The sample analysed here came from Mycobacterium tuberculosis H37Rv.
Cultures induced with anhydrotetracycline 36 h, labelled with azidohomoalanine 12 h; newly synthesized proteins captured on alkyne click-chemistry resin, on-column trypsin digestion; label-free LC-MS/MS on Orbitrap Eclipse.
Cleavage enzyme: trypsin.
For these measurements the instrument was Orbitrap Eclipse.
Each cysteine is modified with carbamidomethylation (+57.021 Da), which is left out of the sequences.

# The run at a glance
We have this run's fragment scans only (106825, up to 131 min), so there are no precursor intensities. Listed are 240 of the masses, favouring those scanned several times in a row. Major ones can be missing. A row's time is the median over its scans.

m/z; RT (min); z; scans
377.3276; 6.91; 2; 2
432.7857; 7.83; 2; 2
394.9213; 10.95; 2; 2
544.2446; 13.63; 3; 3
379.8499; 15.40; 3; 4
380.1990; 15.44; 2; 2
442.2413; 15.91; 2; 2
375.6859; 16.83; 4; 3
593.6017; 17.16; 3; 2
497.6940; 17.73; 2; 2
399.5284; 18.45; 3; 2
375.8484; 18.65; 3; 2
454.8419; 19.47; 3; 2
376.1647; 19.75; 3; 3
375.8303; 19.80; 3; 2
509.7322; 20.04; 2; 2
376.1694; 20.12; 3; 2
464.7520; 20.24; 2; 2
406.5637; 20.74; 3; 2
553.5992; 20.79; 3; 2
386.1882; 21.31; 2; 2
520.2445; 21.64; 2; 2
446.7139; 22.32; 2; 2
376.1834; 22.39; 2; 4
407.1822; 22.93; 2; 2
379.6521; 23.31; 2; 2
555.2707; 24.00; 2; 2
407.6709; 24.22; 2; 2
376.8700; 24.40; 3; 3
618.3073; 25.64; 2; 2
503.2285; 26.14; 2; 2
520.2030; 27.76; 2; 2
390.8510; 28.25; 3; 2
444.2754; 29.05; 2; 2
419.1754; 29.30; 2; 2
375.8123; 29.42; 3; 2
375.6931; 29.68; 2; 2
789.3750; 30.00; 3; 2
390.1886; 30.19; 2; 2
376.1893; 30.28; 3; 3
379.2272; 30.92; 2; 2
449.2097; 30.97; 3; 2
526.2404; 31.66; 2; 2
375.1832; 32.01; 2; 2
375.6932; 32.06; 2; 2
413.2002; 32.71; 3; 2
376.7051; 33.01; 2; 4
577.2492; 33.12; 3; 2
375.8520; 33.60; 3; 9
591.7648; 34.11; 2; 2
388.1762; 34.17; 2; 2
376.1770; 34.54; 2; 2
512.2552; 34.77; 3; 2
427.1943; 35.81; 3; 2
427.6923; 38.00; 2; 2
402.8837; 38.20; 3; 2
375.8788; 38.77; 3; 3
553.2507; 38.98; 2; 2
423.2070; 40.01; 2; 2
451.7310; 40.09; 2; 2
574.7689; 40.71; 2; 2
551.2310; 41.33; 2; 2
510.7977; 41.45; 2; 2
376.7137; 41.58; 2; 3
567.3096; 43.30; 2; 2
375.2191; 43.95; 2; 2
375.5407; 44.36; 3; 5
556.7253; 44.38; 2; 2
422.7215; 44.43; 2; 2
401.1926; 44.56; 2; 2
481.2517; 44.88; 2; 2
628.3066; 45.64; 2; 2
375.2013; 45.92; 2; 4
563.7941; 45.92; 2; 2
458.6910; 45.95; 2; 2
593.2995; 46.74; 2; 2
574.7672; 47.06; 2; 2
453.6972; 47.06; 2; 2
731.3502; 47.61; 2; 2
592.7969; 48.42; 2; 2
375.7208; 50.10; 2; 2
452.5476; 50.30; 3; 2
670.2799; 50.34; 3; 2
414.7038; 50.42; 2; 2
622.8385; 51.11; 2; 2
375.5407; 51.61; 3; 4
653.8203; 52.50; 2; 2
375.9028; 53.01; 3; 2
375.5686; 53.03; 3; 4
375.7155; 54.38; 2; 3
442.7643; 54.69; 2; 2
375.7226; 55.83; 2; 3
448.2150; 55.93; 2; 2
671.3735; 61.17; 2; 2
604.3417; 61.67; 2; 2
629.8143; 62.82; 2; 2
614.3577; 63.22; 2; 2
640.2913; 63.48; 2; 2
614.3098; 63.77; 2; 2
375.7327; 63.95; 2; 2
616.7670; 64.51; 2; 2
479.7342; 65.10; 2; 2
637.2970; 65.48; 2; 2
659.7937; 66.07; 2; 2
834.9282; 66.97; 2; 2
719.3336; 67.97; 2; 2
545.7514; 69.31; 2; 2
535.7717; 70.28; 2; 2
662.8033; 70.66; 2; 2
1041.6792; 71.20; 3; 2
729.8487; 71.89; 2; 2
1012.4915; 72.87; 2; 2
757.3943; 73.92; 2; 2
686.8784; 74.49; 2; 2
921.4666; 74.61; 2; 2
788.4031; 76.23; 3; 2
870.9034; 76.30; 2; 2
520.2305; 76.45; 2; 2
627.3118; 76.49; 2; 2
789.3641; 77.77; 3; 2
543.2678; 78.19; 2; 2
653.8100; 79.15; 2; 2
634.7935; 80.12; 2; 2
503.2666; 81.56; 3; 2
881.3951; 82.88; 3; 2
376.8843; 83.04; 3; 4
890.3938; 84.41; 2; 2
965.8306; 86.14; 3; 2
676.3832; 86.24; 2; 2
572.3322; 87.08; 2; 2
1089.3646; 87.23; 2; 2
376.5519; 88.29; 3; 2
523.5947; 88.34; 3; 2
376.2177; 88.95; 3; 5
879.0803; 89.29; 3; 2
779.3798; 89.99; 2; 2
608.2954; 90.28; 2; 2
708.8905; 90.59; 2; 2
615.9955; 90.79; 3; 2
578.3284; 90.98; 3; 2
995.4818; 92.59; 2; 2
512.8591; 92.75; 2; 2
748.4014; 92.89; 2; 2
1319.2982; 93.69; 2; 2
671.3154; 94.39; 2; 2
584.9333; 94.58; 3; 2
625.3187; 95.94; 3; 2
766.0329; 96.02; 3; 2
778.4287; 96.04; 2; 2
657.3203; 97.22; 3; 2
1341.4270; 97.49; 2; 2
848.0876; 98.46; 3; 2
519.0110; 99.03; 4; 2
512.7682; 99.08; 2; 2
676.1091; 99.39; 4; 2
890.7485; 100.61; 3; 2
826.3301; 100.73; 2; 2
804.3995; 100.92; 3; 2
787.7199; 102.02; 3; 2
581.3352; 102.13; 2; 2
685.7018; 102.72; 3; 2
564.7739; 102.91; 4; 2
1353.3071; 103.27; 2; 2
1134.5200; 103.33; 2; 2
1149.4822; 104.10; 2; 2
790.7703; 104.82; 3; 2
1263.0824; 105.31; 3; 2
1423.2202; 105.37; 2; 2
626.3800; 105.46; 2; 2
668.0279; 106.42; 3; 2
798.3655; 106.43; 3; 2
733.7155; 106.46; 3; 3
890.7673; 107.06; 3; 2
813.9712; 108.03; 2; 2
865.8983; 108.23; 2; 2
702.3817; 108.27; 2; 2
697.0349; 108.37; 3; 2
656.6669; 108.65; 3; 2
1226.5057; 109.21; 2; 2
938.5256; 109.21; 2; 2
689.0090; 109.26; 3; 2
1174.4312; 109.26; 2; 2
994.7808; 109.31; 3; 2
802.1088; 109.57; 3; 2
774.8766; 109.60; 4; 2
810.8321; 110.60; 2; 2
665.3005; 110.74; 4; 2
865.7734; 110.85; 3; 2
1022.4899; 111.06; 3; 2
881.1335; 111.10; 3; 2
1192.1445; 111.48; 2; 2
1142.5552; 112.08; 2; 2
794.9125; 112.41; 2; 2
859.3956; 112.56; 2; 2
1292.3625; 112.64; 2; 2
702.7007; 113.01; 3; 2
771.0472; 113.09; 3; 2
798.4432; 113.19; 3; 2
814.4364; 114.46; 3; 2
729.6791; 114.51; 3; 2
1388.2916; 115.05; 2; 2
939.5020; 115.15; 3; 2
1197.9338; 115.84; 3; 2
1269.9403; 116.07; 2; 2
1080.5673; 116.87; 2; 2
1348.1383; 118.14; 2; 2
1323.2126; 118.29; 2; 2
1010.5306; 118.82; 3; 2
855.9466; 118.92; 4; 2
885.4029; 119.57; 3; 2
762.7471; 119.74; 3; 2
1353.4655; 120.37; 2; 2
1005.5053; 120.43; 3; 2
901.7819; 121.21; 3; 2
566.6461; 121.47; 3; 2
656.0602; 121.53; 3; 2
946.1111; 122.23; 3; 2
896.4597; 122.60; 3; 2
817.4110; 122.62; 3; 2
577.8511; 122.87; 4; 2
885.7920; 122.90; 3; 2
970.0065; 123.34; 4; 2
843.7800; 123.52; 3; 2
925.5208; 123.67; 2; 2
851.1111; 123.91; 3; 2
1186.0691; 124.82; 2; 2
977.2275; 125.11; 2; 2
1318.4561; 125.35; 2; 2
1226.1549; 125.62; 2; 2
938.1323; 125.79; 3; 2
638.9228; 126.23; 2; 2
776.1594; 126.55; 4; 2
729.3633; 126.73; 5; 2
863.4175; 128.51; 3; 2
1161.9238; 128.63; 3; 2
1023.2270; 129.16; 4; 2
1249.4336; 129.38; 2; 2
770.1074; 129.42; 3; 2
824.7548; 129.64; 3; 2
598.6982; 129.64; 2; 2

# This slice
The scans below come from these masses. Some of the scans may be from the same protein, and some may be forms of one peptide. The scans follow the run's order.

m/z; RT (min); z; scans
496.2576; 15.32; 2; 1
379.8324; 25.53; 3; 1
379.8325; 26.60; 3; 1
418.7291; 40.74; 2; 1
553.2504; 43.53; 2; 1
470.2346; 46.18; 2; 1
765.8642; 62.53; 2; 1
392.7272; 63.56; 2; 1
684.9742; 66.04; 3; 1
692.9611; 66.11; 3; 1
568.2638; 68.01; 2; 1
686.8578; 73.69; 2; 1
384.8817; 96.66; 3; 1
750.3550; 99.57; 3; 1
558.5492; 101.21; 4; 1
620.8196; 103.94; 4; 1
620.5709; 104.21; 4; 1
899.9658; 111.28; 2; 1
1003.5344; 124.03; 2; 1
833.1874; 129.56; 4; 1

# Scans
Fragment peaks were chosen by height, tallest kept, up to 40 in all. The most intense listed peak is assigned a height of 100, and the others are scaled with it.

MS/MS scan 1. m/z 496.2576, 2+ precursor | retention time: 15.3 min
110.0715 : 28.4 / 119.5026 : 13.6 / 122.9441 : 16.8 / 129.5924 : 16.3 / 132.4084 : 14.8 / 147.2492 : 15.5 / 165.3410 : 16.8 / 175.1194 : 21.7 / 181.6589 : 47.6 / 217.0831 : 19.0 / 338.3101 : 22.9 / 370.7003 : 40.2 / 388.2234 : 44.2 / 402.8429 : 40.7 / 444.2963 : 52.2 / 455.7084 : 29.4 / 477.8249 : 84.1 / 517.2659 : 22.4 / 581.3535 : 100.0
Labelled peaks:
m/z 110.0715: H immonium
m/z 175.1194: y1
m/z 217.0831: b2
m/z 388.2234: y7^2+
m/z 444.2963: y4
m/z 581.3535: y5
Suggested sequence: TDGHHAVVR (98%)
Protein: UDP-N-acetylglucosamine 1-carboxyvinyltransferase (murA, P9WJM1)

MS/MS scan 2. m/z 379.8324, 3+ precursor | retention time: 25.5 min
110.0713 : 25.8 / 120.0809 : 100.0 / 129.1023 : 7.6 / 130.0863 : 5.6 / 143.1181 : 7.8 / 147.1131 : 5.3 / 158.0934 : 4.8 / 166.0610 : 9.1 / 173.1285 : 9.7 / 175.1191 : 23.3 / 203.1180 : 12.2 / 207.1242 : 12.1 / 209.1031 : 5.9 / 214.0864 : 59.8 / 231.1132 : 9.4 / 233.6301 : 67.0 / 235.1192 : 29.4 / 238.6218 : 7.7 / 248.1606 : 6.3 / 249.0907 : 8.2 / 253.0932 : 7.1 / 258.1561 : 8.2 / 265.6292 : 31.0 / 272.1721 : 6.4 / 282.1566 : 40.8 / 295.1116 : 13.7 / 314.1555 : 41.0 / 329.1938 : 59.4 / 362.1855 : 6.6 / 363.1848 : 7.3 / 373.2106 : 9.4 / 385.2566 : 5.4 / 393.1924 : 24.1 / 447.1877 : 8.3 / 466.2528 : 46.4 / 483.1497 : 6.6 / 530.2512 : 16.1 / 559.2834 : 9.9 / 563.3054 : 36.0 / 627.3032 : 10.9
Labelled peaks:
m/z 110.0713: H immonium
m/z 120.0809: F immonium
m/z 158.0934: y1-17
m/z 175.1191: y1
m/z 231.1132: b2-64
m/z 233.6301: y4-64^2+
m/z 258.1561: y2-64
m/z 265.6292: y4^2+
m/z 282.1566: y5-64^2+
m/z 295.1116: b2
m/z 314.1555: y5^2+
m/z 329.1938: y3-64
m/z 393.1924: y3
m/z 447.1877: b4-64
m/z 466.2528: y4-64
m/z 530.2512: y4
m/z 563.3054: y5-64
m/z 627.3032: y5
Suggested sequence: FM(ox)TDPHAM(ox)R (99%)
Protein: ESAT-6-like protein EsxK (esxK, P9WNJ7) (or a close relative)

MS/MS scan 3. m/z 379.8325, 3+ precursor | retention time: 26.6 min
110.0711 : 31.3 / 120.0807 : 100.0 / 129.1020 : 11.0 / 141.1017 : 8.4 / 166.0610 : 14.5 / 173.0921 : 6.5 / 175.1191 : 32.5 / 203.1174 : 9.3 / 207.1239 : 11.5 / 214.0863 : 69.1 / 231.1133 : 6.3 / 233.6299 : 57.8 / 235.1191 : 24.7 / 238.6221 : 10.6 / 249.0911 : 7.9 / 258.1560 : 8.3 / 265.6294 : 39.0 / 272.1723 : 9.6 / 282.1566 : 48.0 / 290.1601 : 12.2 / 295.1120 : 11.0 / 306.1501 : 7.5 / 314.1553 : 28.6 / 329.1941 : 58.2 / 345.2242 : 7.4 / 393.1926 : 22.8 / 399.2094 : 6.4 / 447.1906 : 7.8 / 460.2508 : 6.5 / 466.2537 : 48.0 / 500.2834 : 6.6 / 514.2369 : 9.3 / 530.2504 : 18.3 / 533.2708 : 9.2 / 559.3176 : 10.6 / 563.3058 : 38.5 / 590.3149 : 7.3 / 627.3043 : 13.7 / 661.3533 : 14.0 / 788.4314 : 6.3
The same precursor as scan 2. Recurring here: that scan's b2, y1, y3, y4, y4^2+, y5 and y5^2+.
Labelled peaks:
m/z 110.0711: H immonium
m/z 120.0807: F immonium
m/z 175.1191: y1
m/z 231.1133: b2-64
m/z 233.6299: y4-64^2+
m/z 258.1560: y2-64
m/z 265.6294: y4^2+
m/z 282.1566: y5-64^2+
m/z 295.1120: b2
m/z 314.1553: y5^2+
m/z 329.1941: y3-64
m/z 393.1926: y3
m/z 447.1906: b4-64
m/z 466.2537: y4-64
m/z 530.2504: y4
m/z 563.3058: y5-64
m/z 627.3043: y5
Suggested sequence: FM(ox)TDPHAM(ox)R (99%)
Protein: ESAT-6-like protein EsxK (esxK, P9WNJ7) (or a close relative)

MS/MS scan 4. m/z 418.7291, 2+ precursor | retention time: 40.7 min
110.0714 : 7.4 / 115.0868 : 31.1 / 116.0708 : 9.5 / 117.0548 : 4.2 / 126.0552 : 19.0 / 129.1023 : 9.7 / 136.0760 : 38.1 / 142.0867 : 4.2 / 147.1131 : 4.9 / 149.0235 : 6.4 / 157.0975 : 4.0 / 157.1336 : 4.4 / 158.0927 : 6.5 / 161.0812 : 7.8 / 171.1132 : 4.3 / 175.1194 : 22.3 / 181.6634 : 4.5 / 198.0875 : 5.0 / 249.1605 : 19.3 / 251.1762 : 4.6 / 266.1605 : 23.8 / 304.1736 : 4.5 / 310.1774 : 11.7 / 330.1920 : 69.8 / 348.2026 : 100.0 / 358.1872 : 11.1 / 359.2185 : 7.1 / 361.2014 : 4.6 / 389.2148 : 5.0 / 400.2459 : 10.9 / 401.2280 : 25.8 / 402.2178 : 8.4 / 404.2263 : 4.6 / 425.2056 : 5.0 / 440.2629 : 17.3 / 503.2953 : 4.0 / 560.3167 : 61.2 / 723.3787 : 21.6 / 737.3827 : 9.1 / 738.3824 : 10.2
Labelled peaks:
m/z 129.1023: a2
m/z 136.0760: Y immonium
m/z 147.1131: y1
m/z 157.0975: b2
m/z 310.1774: y2
m/z 425.2056: y3
m/z 737.3827: y7
Suggested sequence: VGAAIDYK (80%)
Protein: CTP synthase (pyrG, P9WHK7), if the peptide is right

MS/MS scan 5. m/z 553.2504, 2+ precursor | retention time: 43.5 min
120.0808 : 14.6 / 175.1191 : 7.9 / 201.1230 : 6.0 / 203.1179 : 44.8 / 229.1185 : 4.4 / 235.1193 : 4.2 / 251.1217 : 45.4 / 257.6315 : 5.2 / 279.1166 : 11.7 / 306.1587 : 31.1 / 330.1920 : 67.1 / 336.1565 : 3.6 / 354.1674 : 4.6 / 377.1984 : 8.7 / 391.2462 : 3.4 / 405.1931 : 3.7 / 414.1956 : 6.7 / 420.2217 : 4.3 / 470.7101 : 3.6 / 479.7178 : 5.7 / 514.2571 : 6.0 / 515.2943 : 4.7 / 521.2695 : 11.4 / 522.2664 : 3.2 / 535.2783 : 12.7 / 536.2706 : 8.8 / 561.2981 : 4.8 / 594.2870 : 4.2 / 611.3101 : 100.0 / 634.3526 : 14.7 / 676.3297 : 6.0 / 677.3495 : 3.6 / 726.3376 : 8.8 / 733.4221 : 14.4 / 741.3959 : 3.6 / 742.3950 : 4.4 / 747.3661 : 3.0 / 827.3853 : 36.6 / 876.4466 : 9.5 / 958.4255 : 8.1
Labelled peaks:
m/z 120.0808: F immonium
m/z 175.1191: y1
m/z 235.1193: internal-PH
m/z 251.1217: a2
m/z 257.6315: y4^2+
m/z 279.1166: b2
m/z 306.1587: y2
m/z 377.1984: y3
m/z 405.1931: y7-18^2+
m/z 414.1956: y7^2+
m/z 470.7101: y8-18^2+
m/z 479.7178: y8^2+
m/z 514.2571: y4
m/z 594.2870: y5-17
m/z 611.3101: y5
m/z 726.3376: y6
m/z 827.3853: y7
m/z 958.4255: y8
Suggested sequence: FMTDPHAMR (99%)
Protein: ESAT-6-like protein EsxK (esxK, P9WNJ7) (or a close relative)

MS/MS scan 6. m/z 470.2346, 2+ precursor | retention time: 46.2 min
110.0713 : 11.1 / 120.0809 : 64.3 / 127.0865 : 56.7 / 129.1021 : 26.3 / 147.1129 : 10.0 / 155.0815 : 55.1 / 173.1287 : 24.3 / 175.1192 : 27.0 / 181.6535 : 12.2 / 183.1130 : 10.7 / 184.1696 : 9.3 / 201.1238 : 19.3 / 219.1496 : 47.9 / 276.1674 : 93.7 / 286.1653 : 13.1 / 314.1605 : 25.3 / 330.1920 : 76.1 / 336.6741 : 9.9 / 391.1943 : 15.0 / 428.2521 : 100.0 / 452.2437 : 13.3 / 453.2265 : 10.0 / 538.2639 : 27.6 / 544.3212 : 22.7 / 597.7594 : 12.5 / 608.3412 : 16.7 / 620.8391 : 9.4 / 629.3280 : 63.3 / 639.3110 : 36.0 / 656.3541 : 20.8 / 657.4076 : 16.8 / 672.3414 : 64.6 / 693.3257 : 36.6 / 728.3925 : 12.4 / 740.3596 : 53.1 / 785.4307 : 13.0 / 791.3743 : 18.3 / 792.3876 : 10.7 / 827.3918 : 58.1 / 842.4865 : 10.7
Labelled peaks:
m/z 120.0809: F immonium
m/z 175.1192: y1
m/z 219.1496: a2
m/z 629.3280: y5-64
m/z 693.3257: y5
m/z 728.3925: y6-64
m/z 792.3876: y6
Suggested sequence: FVEEM(ox)IR (99%)
Protein: UDP-N-acetylglucosamine 1-carboxyvinyltransferase (murA, P9WJM1)
Probably co-isolated: LSTTFDTR/2 at m/z 470.74, with b2 201.1238, y2 276.1674, y3 391.1943, y4 538.2639, y5 639.3110, y6 740.3596, y7 827.3918

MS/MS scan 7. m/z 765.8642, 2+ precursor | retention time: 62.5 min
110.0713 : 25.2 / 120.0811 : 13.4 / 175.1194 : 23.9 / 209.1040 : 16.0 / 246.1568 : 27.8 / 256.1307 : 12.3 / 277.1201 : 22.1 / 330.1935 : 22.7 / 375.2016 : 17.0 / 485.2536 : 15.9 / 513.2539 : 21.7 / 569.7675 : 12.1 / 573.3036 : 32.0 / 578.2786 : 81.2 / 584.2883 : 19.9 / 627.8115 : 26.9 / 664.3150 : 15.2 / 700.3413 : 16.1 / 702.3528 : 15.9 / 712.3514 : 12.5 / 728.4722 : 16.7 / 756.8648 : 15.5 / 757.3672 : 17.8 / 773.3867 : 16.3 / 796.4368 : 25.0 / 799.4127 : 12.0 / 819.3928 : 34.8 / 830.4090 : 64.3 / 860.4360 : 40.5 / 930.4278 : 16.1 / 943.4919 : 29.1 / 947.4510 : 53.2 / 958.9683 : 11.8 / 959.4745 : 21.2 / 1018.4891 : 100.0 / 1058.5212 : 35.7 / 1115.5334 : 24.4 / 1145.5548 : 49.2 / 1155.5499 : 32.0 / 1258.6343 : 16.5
Labelled peaks:
m/z 110.0713: H immonium
m/z 120.0811: F immonium
m/z 175.1194: y1
m/z 209.1040: internal-HA
m/z 246.1568: y2
m/z 277.1201: b2
m/z 375.2016: y3
m/z 485.2536: a4
m/z 513.2539: b4
m/z 569.7675: b10-18^2+
m/z 578.2786: y10^2+
m/z 584.2883: b5
m/z 627.8115: y11^2+
m/z 712.3514: b6
m/z 756.8648: p-18^2+
m/z 757.3672: p-18^2+ isotope
m/z 819.3928: y7
m/z 930.4278: y8-17
m/z 947.4510: y8
m/z 1018.4891: y9
m/z 1155.5499: y10
Suggested sequence: FEVHAQTVEDEAR (99%)
Protein: ESAT-6-like protein EsxK (esxK, P9WNJ7) (or a close relative)
Probably co-isolated: TATLSDLGAEPATER/2 at m/z 766.39, with y5 573.3036, y6 702.3528, y7 773.3867, y8 830.4090, y9 943.4919, b10 959.4745, y10 1058.5212, y11 1145.5548, y12 1258.6343

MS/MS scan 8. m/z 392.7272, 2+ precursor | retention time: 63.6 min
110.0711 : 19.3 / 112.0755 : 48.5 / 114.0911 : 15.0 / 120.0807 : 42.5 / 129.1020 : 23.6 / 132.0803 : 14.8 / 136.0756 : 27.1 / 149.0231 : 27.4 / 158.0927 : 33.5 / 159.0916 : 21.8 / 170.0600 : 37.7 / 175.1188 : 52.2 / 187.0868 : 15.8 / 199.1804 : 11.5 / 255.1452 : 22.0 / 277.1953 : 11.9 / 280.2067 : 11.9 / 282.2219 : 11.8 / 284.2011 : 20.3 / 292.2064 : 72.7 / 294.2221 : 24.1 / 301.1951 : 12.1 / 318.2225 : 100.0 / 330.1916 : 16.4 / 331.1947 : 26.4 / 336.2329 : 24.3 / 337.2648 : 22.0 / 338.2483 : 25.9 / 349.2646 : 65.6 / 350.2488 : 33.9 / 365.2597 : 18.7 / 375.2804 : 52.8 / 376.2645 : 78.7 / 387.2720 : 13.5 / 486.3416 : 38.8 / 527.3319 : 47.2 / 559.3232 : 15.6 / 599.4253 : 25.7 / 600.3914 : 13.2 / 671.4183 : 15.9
Labelled peaks:
m/z 158.0927: y1-17
m/z 159.0916: W immonium
m/z 175.1188: y1
m/z 255.1452: y2-17
m/z 527.3319: y5
Suggested sequence: AWAALPR (90%)
Protein: Diglucosylglycerate octanoyltransferase (octT, P71725)

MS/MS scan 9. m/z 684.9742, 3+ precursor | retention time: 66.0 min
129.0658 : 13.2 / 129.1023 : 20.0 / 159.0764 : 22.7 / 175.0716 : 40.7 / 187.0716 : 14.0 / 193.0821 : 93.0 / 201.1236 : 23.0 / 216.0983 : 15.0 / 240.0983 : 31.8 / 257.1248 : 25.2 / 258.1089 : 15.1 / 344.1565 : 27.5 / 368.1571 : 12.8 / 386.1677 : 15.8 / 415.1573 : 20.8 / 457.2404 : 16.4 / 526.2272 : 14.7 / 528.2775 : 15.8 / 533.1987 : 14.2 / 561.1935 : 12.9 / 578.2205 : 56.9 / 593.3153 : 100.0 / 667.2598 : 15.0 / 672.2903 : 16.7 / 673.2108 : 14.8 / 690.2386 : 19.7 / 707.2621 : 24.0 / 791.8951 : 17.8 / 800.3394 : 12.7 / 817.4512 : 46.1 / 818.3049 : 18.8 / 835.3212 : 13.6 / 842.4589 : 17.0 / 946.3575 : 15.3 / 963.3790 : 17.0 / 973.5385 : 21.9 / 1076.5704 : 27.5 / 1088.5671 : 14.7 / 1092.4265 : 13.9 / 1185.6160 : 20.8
Labelled peaks:
m/z 159.0764: a2
m/z 175.0716: y2-18
m/z 187.0716: b2
m/z 193.0821: y2
m/z 344.1565: internal-SQQ
m/z 368.1571: internal-EQQ-18
m/z 386.1677: internal-EQQ
m/z 415.1573: b4
m/z 457.2404: internal-SQQI
m/z 561.1935: b5-17
m/z 578.2205: b5
m/z 690.2386: b6-17
m/z 707.2621: b6
m/z 835.3212: b7
m/z 946.3575: b8-17
m/z 963.3790: b8
m/z 1092.4265: b9
Suggested sequence: DANNYEQQEQASQQILSS (90%)
Protein: ESAT-6-like protein EsxK (esxK, P9WNJ7) (or a close relative)
Probably co-isolated: ALPDGVSQATVGVR/2 at m/z 685.38, with y8 817.4512, y10 973.5385, y11 1088.5671, y12 1185.6160

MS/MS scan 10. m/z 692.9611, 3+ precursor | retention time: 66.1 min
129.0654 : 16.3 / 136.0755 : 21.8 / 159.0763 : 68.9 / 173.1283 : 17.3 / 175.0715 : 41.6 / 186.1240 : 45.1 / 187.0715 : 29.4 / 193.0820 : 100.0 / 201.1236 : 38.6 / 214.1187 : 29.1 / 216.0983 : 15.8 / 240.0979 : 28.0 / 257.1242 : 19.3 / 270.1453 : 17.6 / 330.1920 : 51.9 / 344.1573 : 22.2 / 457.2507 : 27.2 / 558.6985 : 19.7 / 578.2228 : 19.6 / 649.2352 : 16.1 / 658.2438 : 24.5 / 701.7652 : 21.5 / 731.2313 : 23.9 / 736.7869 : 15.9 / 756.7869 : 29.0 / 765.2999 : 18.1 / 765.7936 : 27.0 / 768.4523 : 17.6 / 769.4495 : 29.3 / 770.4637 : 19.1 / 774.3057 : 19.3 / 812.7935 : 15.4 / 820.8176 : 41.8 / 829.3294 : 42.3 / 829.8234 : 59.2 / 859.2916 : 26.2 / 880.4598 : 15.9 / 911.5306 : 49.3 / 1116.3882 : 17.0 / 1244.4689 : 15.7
Labelled peaks:
m/z 136.0755: Y immonium
m/z 159.0763: a2
m/z 175.0715: y2-18
m/z 187.0715: b2
m/z 193.0820: y2
m/z 344.1573: internal-SQQ
m/z 578.2228: b5
m/z 731.2313: b6
m/z 859.2916: b7
m/z 1116.3882: b9
m/z 1244.4689: b10
Suggested sequence: DANNYEQQEQASQQILSS + an aluminium ion in place of three protons (+23.958 Da) (site open) (40%)
Protein: ESAT-6-like protein EsxK (esxK, P9WNJ7) (or a close relative), if the peptide is right

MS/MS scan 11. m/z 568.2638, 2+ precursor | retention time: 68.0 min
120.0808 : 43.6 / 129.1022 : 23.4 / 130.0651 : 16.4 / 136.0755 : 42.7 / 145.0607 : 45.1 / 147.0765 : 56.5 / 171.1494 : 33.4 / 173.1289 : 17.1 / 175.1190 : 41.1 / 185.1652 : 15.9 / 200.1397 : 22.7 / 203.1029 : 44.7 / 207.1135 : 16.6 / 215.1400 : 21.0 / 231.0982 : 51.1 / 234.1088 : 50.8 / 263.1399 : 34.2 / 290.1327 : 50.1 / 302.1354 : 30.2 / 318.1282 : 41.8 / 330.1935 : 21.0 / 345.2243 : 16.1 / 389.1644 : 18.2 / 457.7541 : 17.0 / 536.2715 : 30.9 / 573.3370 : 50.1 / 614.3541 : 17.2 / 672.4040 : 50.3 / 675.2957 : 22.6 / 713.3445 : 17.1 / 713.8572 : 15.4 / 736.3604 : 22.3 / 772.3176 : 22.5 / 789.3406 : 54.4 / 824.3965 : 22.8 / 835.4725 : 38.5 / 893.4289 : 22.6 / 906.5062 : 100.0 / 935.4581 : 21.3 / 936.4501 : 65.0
Labelled peaks:
m/z 147.0765: y2
m/z 234.1088: y3
m/z 290.1327: a2
m/z 318.1282: b2
m/z 389.1644: b3
m/z 675.2957: b6
m/z 772.3176: b7-17
m/z 789.3406: b7
Suggested sequence: MWASAQNISGA (99%)
Protein: ESAT-6-like protein EsxK (esxK, P9WNJ7) (or a close relative)

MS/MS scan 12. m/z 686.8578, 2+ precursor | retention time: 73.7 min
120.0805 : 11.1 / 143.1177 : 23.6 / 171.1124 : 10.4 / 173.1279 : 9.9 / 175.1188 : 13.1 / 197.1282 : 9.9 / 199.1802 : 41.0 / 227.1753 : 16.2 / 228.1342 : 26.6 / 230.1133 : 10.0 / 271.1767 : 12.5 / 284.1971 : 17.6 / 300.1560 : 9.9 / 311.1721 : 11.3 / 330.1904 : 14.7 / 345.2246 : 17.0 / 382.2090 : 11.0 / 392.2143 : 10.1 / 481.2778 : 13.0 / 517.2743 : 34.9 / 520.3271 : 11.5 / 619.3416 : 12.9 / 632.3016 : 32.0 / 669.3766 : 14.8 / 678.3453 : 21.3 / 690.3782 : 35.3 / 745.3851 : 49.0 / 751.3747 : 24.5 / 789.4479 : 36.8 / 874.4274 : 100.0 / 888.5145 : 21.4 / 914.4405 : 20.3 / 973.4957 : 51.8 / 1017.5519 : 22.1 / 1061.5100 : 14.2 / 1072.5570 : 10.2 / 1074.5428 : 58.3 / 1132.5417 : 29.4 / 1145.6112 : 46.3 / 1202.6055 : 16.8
Labelled peaks:
m/z 143.1177: a2
m/z 171.1124: b2
m/z 175.1188: y1
m/z 228.1342: b3
m/z 230.1133: internal-GAT
m/z 345.2246: y3
m/z 382.2090: b5-18
m/z 481.2778: b6-18
m/z 517.2743: y5
m/z 632.3016: y6
m/z 678.3453: p-17^2+
m/z 745.3851: y7
m/z 874.4274: y8
m/z 973.4957: y9
m/z 1074.5428: y10
m/z 1202.6055: y12
Suggested sequence: GLGATVELDGDVAR (99%)
Protein: UDP-N-acetylglucosamine 1-carboxyvinyltransferase (murA, P9WJM1)
Probably co-isolated: LLGAEVVAVQTGSK/2 at m/z 686.40, with b2 227.1753, b3 284.1971, y4 392.2143, y6 619.3416, y7 690.3782, y8 789.4479, y9 888.5145, y10 1017.5519, y12 1145.6112

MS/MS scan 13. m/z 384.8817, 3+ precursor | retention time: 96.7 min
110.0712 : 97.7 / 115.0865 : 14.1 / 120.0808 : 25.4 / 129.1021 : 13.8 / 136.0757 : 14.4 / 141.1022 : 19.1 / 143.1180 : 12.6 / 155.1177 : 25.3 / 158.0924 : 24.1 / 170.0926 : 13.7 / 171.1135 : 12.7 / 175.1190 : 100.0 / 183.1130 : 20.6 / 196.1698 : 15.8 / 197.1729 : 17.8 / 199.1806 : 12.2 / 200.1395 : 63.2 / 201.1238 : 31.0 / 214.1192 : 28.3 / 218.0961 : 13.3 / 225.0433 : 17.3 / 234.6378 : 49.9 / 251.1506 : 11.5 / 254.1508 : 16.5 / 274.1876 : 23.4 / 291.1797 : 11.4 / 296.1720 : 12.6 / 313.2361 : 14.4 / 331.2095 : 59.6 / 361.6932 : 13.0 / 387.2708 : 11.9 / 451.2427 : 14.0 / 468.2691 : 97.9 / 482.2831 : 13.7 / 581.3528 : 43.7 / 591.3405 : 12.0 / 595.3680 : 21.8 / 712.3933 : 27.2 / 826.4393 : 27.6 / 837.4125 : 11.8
Labelled peaks:
m/z 110.0712: H immonium
m/z 158.0924: y1-17
m/z 175.1190: y1
m/z 200.1395: a2
m/z 214.1192: internal-VN
m/z 234.6378: y4^2+
m/z 251.1506: internal-LH
m/z 274.1876: y2
m/z 291.1797: y5^2+
m/z 331.2095: y3
m/z 451.2427: y4-17
m/z 468.2691: y4
m/z 581.3528: y5
m/z 712.3933: y6
m/z 826.4393: y7
Suggested sequence: NIVNMLHGVR (99%)
Protein: ESAT-6-like protein EsxK (esxK, P9WNJ7) (or a close relative)

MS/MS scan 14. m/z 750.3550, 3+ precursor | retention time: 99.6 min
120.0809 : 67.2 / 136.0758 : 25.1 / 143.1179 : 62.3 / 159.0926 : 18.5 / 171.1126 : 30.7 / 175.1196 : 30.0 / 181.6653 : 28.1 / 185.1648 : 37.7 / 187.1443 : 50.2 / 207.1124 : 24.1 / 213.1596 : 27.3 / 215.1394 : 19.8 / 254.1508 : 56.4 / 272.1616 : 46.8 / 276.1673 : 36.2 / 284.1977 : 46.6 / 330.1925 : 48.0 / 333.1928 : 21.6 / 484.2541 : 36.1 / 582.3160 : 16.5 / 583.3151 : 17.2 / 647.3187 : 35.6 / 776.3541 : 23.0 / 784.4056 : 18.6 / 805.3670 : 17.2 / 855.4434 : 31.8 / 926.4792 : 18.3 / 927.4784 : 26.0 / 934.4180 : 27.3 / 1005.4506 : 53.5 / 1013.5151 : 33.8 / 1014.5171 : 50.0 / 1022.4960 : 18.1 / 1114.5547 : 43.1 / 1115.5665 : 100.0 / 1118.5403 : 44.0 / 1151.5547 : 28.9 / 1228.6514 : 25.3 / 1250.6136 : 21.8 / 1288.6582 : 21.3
Labelled peaks:
m/z 120.0809: F immonium
m/z 136.0758: Y immonium
m/z 175.1196: y1
m/z 207.1124: a2
m/z 484.2541: y4
m/z 647.3187: y5
m/z 776.3541: y6
m/z 1022.4960: y8
m/z 1151.5547: y9
m/z 1250.6136: y10
Suggested sequence: FSGTSPDGHLVEFVEYPPDR (90%)
Protein: CTP synthase (pyrG, P9WHK7)
Probably co-isolated: LVAVLAELDDADTR/2 at m/z 750.90, with b2 213.1596, y2 276.1673, b3 284.1977, y8 934.4180, y9 1005.4506, y10 1118.5403

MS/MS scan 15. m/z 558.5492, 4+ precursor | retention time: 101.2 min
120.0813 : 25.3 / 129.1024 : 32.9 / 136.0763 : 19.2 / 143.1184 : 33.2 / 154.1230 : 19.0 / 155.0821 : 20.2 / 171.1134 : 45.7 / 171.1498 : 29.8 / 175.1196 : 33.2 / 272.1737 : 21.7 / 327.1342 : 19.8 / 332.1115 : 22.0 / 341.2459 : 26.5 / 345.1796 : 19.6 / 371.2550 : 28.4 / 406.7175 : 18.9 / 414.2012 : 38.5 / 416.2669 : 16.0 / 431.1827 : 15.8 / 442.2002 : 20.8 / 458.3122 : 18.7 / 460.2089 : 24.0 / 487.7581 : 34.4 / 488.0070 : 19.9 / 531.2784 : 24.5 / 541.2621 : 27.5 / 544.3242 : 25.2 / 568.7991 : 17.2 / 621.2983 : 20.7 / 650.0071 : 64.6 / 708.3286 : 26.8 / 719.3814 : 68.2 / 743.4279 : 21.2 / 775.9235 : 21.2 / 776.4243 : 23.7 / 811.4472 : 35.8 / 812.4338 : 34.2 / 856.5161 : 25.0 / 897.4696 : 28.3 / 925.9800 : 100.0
Labelled peaks:
m/z 143.1184: a2
m/z 155.0821: internal-PG
m/z 171.1134: b2
m/z 175.1196: y1
m/z 327.1342: internal-PGGD
m/z 406.7175: y7^2+
m/z 416.2669: y4
m/z 487.7581: y19^4+
m/z 488.0070: y19^4+ isotope
m/z 544.3242: y5
m/z 650.0071: y19^3+
m/z 719.3814: y13^2+
m/z 775.9235: y14^2+
m/z 776.4243: y14^2+ isotope
m/z 811.4472: y15^2+
m/z 812.4338: y7
m/z 897.4696: y17^2+
m/z 925.9800: y18^2+
Suggested sequence: VALPGGDAIGSRPLDMHQAGLR (99%)
Protein: UDP-N-acetylglucosamine 1-carboxyvinyltransferase (murA, P9WJM1)

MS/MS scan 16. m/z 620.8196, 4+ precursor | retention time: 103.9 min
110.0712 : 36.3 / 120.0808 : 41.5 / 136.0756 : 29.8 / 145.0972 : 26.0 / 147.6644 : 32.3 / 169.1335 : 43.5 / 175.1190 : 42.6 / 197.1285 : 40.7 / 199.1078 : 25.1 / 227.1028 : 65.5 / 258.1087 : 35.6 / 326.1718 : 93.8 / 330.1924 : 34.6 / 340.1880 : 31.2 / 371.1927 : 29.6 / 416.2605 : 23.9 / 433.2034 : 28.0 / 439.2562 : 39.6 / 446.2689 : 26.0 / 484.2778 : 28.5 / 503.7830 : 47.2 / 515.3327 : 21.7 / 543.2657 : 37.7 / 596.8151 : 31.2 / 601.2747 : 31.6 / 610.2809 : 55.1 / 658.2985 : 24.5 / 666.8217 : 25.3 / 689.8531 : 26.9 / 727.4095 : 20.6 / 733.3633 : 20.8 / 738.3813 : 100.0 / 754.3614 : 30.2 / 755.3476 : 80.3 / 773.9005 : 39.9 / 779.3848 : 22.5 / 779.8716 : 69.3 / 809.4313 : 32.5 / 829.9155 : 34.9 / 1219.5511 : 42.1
Labelled peaks:
m/z 110.0712: H immonium
m/z 175.1190: y1
m/z 258.1087: b3
m/z 326.1718: internal-PVE
m/z 340.1880: internal-EIP
m/z 371.1927: b4
m/z 439.2562: internal-LPVE
m/z 484.2778: b5
m/z 543.2657: y5
m/z 601.2747: y11-18^2+
m/z 610.2809: y11^2+
m/z 658.2985: y6
m/z 666.8217: y12^2+
m/z 755.3476: y7
m/z 779.8716: y14^2+
m/z 809.4313: b8
m/z 1219.5511: y11
Suggested sequence: AGELLPVEIPEIPEHTPN(deam)GSSHR (90%)
Protein: CTP synthase (pyrG, P9WHK7)

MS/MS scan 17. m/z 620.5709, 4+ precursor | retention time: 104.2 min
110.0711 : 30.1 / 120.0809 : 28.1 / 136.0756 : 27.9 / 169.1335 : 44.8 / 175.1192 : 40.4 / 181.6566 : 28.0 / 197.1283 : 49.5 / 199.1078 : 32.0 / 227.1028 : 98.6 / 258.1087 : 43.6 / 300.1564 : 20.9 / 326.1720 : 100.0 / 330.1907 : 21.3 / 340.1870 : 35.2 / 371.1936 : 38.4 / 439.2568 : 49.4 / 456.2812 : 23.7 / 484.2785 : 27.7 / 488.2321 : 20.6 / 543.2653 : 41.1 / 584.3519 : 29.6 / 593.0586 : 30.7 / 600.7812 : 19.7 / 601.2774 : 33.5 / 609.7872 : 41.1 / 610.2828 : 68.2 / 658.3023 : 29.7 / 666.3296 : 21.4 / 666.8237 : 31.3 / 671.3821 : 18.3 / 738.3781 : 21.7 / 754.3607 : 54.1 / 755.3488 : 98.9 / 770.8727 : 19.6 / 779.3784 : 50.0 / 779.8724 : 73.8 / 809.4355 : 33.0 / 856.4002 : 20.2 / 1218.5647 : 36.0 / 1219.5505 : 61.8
Relative to scan 16, the neutral mass is about 0.99 Da lighter. Recurring here: scan 16's b3, b4, b5, b8, y1 and y5. Shifted by that mass, divided by the ion's charge: scan 16's y7 to 754.3607, y11 to 1218.5647, y11^2+ to 609.7872, y12^2+ to 666.3296, y14^2+ to 779.3784.
Labelled peaks:
m/z 110.0711: H immonium
m/z 175.1192: y1
m/z 258.1087: b3
m/z 300.1564: internal-GEL
m/z 326.1720: internal-PVE
m/z 340.1870: internal-EIP
m/z 371.1936: b4
m/z 439.2568: internal-LPVE
m/z 456.2812: a5
m/z 484.2785: b5
m/z 543.2653: y5
m/z 600.7812: y11-18^2+
m/z 601.2774: y11-17^2+
m/z 609.7872: y11^2+
m/z 666.3296: y12^2+
m/z 754.3607: y7
m/z 770.8727: y14-17^2+
m/z 779.3784: y14^2+
m/z 809.4355: b8
m/z 1218.5647: y11
Suggested sequence: AGELLPVEIPEIPEHTPNGSSHR (90%)
Protein: CTP synthase (pyrG, P9WHK7)

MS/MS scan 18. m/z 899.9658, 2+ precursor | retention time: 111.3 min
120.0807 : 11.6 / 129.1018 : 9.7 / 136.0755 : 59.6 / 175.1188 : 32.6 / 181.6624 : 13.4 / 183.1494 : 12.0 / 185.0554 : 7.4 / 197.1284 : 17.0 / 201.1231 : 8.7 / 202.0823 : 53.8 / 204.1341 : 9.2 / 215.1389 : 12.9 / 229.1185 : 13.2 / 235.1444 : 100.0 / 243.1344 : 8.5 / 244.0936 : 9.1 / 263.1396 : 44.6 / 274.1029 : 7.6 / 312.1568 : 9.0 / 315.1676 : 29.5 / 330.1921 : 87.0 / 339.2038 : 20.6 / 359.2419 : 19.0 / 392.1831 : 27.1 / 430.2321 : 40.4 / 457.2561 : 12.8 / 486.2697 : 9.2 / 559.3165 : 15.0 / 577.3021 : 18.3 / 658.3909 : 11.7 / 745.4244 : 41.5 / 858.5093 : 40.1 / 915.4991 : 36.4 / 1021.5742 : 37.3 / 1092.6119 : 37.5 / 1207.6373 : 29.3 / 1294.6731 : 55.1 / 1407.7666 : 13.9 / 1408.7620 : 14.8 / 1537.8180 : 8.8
Labelled peaks:
m/z 136.0755: Y immonium
m/z 175.1188: y1
m/z 201.1231: internal-LS
m/z 215.1389: internal-EL-28
m/z 229.1185: internal-VE
m/z 235.1444: a2
m/z 243.1344: internal-EL
m/z 263.1396: b2
m/z 274.1029: internal-SDA
m/z 359.2419: y3
m/z 392.1831: b3
m/z 559.3165: y5
m/z 658.3909: y6
m/z 745.4244: y7
m/z 858.5093: y8
m/z 1021.5742: y9
m/z 1092.6119: y10
m/z 1207.6373: y11
m/z 1294.6731: y12
m/z 1407.7666: y13
m/z 1408.7620: y13 isotope
Suggested sequence: YVELSDAYLSVAEALR (99%)
Protein: CTP synthase (pyrG, P9WHK7)
Probably co-isolated: SNLIGMGVIPLQFPEGK/2 at m/z 900.49, with b2 202.0823, y2 204.1341, b3 315.1676, y4 430.2321, y5 577.3021, y8 915.4991

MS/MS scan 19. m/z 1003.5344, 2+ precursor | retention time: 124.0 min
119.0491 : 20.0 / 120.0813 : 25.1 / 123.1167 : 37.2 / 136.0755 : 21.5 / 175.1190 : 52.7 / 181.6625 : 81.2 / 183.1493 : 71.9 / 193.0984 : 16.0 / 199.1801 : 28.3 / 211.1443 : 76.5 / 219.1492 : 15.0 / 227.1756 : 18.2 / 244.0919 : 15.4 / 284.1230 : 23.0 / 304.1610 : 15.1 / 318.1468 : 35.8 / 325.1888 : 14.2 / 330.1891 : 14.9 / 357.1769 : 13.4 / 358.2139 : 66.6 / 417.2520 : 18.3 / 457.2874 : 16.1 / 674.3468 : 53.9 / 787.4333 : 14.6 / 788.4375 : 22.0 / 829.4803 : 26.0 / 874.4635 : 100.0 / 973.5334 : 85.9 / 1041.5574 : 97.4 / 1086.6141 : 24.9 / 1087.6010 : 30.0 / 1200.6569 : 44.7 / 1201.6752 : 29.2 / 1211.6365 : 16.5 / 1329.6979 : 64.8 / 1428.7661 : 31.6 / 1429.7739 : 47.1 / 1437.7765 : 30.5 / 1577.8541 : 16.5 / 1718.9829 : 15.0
Labelled peaks:
m/z 120.0813: F immonium
m/z 136.0755: Y immonium
m/z 175.1190: y1
m/z 183.1493: internal-PL-28
m/z 193.0984: a2
m/z 211.1443: internal-PL
m/z 244.0919: internal-EN
m/z 304.1610: y2
m/z 318.1468: b3
m/z 357.1769: internal-ENL
m/z 358.2139: internal-PLF
m/z 417.2520: y3
m/z 674.3468: y6
m/z 787.4333: y7
m/z 874.4635: y8
m/z 973.5334: y9
m/z 1086.6141: y10
m/z 1200.6569: y11
m/z 1329.6979: y12
m/z 1428.7661: y13
m/z 1429.7739: y13 isotope
Suggested sequence: GYPLFVENLVSLGAEIER (99%)
Protein: UDP-N-acetylglucosamine 1-carboxyvinyltransferase (murA, P9WJM1)

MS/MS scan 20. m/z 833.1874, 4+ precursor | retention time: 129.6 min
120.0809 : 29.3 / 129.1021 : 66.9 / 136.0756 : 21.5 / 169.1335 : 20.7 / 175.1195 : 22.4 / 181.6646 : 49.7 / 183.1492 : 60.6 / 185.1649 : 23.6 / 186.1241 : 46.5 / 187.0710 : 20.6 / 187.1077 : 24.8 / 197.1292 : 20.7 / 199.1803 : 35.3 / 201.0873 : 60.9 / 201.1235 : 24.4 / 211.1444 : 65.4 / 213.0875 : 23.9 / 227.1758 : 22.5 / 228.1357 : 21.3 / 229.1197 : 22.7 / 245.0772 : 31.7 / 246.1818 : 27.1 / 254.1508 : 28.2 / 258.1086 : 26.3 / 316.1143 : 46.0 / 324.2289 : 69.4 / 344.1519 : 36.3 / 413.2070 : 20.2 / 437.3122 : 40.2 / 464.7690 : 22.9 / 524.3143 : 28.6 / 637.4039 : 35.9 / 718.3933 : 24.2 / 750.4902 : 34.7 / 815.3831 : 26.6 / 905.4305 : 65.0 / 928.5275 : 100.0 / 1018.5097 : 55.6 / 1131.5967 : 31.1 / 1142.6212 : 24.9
Labelled peaks:
m/z 175.1195: y1
m/z 464.7690: y8^2+
m/z 718.3933: y6
m/z 928.5275: y8
m/z 1142.6212: y10
Suggested sequence: LMAATLLAEGTSTITNCPDILDVPLMAEVLR via the M+1 peak (60%)
Protein: UDP-N-acetylglucosamine 1-carboxyvinyltransferase (murA, P9WJM1), if the peptide is right

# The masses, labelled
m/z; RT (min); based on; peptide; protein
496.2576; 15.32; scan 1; TDGHHAVVR; murA
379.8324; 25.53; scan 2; FM(ox)TDPHAM(ox)R; esxK (or a close relative)
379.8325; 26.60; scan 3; FM(ox)TDPHAM(ox)R; esxK (or a close relative)
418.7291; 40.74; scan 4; VGAAIDYK (uncertain); pyrG, if the peptide is right
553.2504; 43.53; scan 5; FMTDPHAMR; esxK (or a close relative)
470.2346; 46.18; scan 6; FVEEM(ox)IR; murA
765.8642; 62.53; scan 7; FEVHAQTVEDEAR; esxK (or a close relative)
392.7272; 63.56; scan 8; AWAALPR; octT
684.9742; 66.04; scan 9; DANNYEQQEQASQQILSS; esxK (or a close relative)
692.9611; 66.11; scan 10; DANNYEQQEQASQQILSS and an aluminium ion in place of three protons (+23.958 Da), position not fixed by the fragments (only a guess); esxK (or a close relative), if the peptide is right
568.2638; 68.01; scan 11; MWASAQNISGA; esxK (or a close relative)
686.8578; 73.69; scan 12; GLGATVELDGDVAR; murA
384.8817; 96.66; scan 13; NIVNMLHGVR; esxK (or a close relative)
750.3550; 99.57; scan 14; FSGTSPDGHLVEFVEYPPDR; pyrG
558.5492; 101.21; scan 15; VALPGGDAIGSRPLDMHQAGLR; murA
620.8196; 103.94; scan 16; AGELLPVEIPEIPEHTPN(deam)GSSHR; pyrG
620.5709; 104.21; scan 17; AGELLPVEIPEIPEHTPNGSSHR; pyrG
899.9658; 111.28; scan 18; YVELSDAYLSVAEALR; pyrG
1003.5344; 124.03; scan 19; GYPLFVENLVSLGAEIER; murA
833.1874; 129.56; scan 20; LMAATLLAEGTSTITNCPDILDVPLMAEVLR via the M+1 peak (uncertain); murA, if the peptide is right

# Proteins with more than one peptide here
- Scans 1, 6, 12, 15 and 19: 5 peptides of UDP-N-acetylglucosamine 1-carboxyvinyltransferase (murA, P9WJM1). These scans cover residues 60-73, 111-132, 334-340, 347-355 and 398-415 of its 418 residues. Scan 20 may belong here too.
- Scans 2, 3, 5, 7, 9, 11 and 13: 5 peptides of ESAT-6-like protein EsxK (esxK, P9WNJ7). These scans cover residues 5-13, 19-31, 33-43, 66-75 and 81-98 of its 98 residues. Each could also come from a close relative. Scan 10 may belong here too.
- Scans 14, 16, 17 and 18: 3 peptides of CTP synthase (pyrG, P9WHK7). These scans cover residues 310-325, 495-514 and 550-572 of its 586 residues. Scan 4 may belong here too.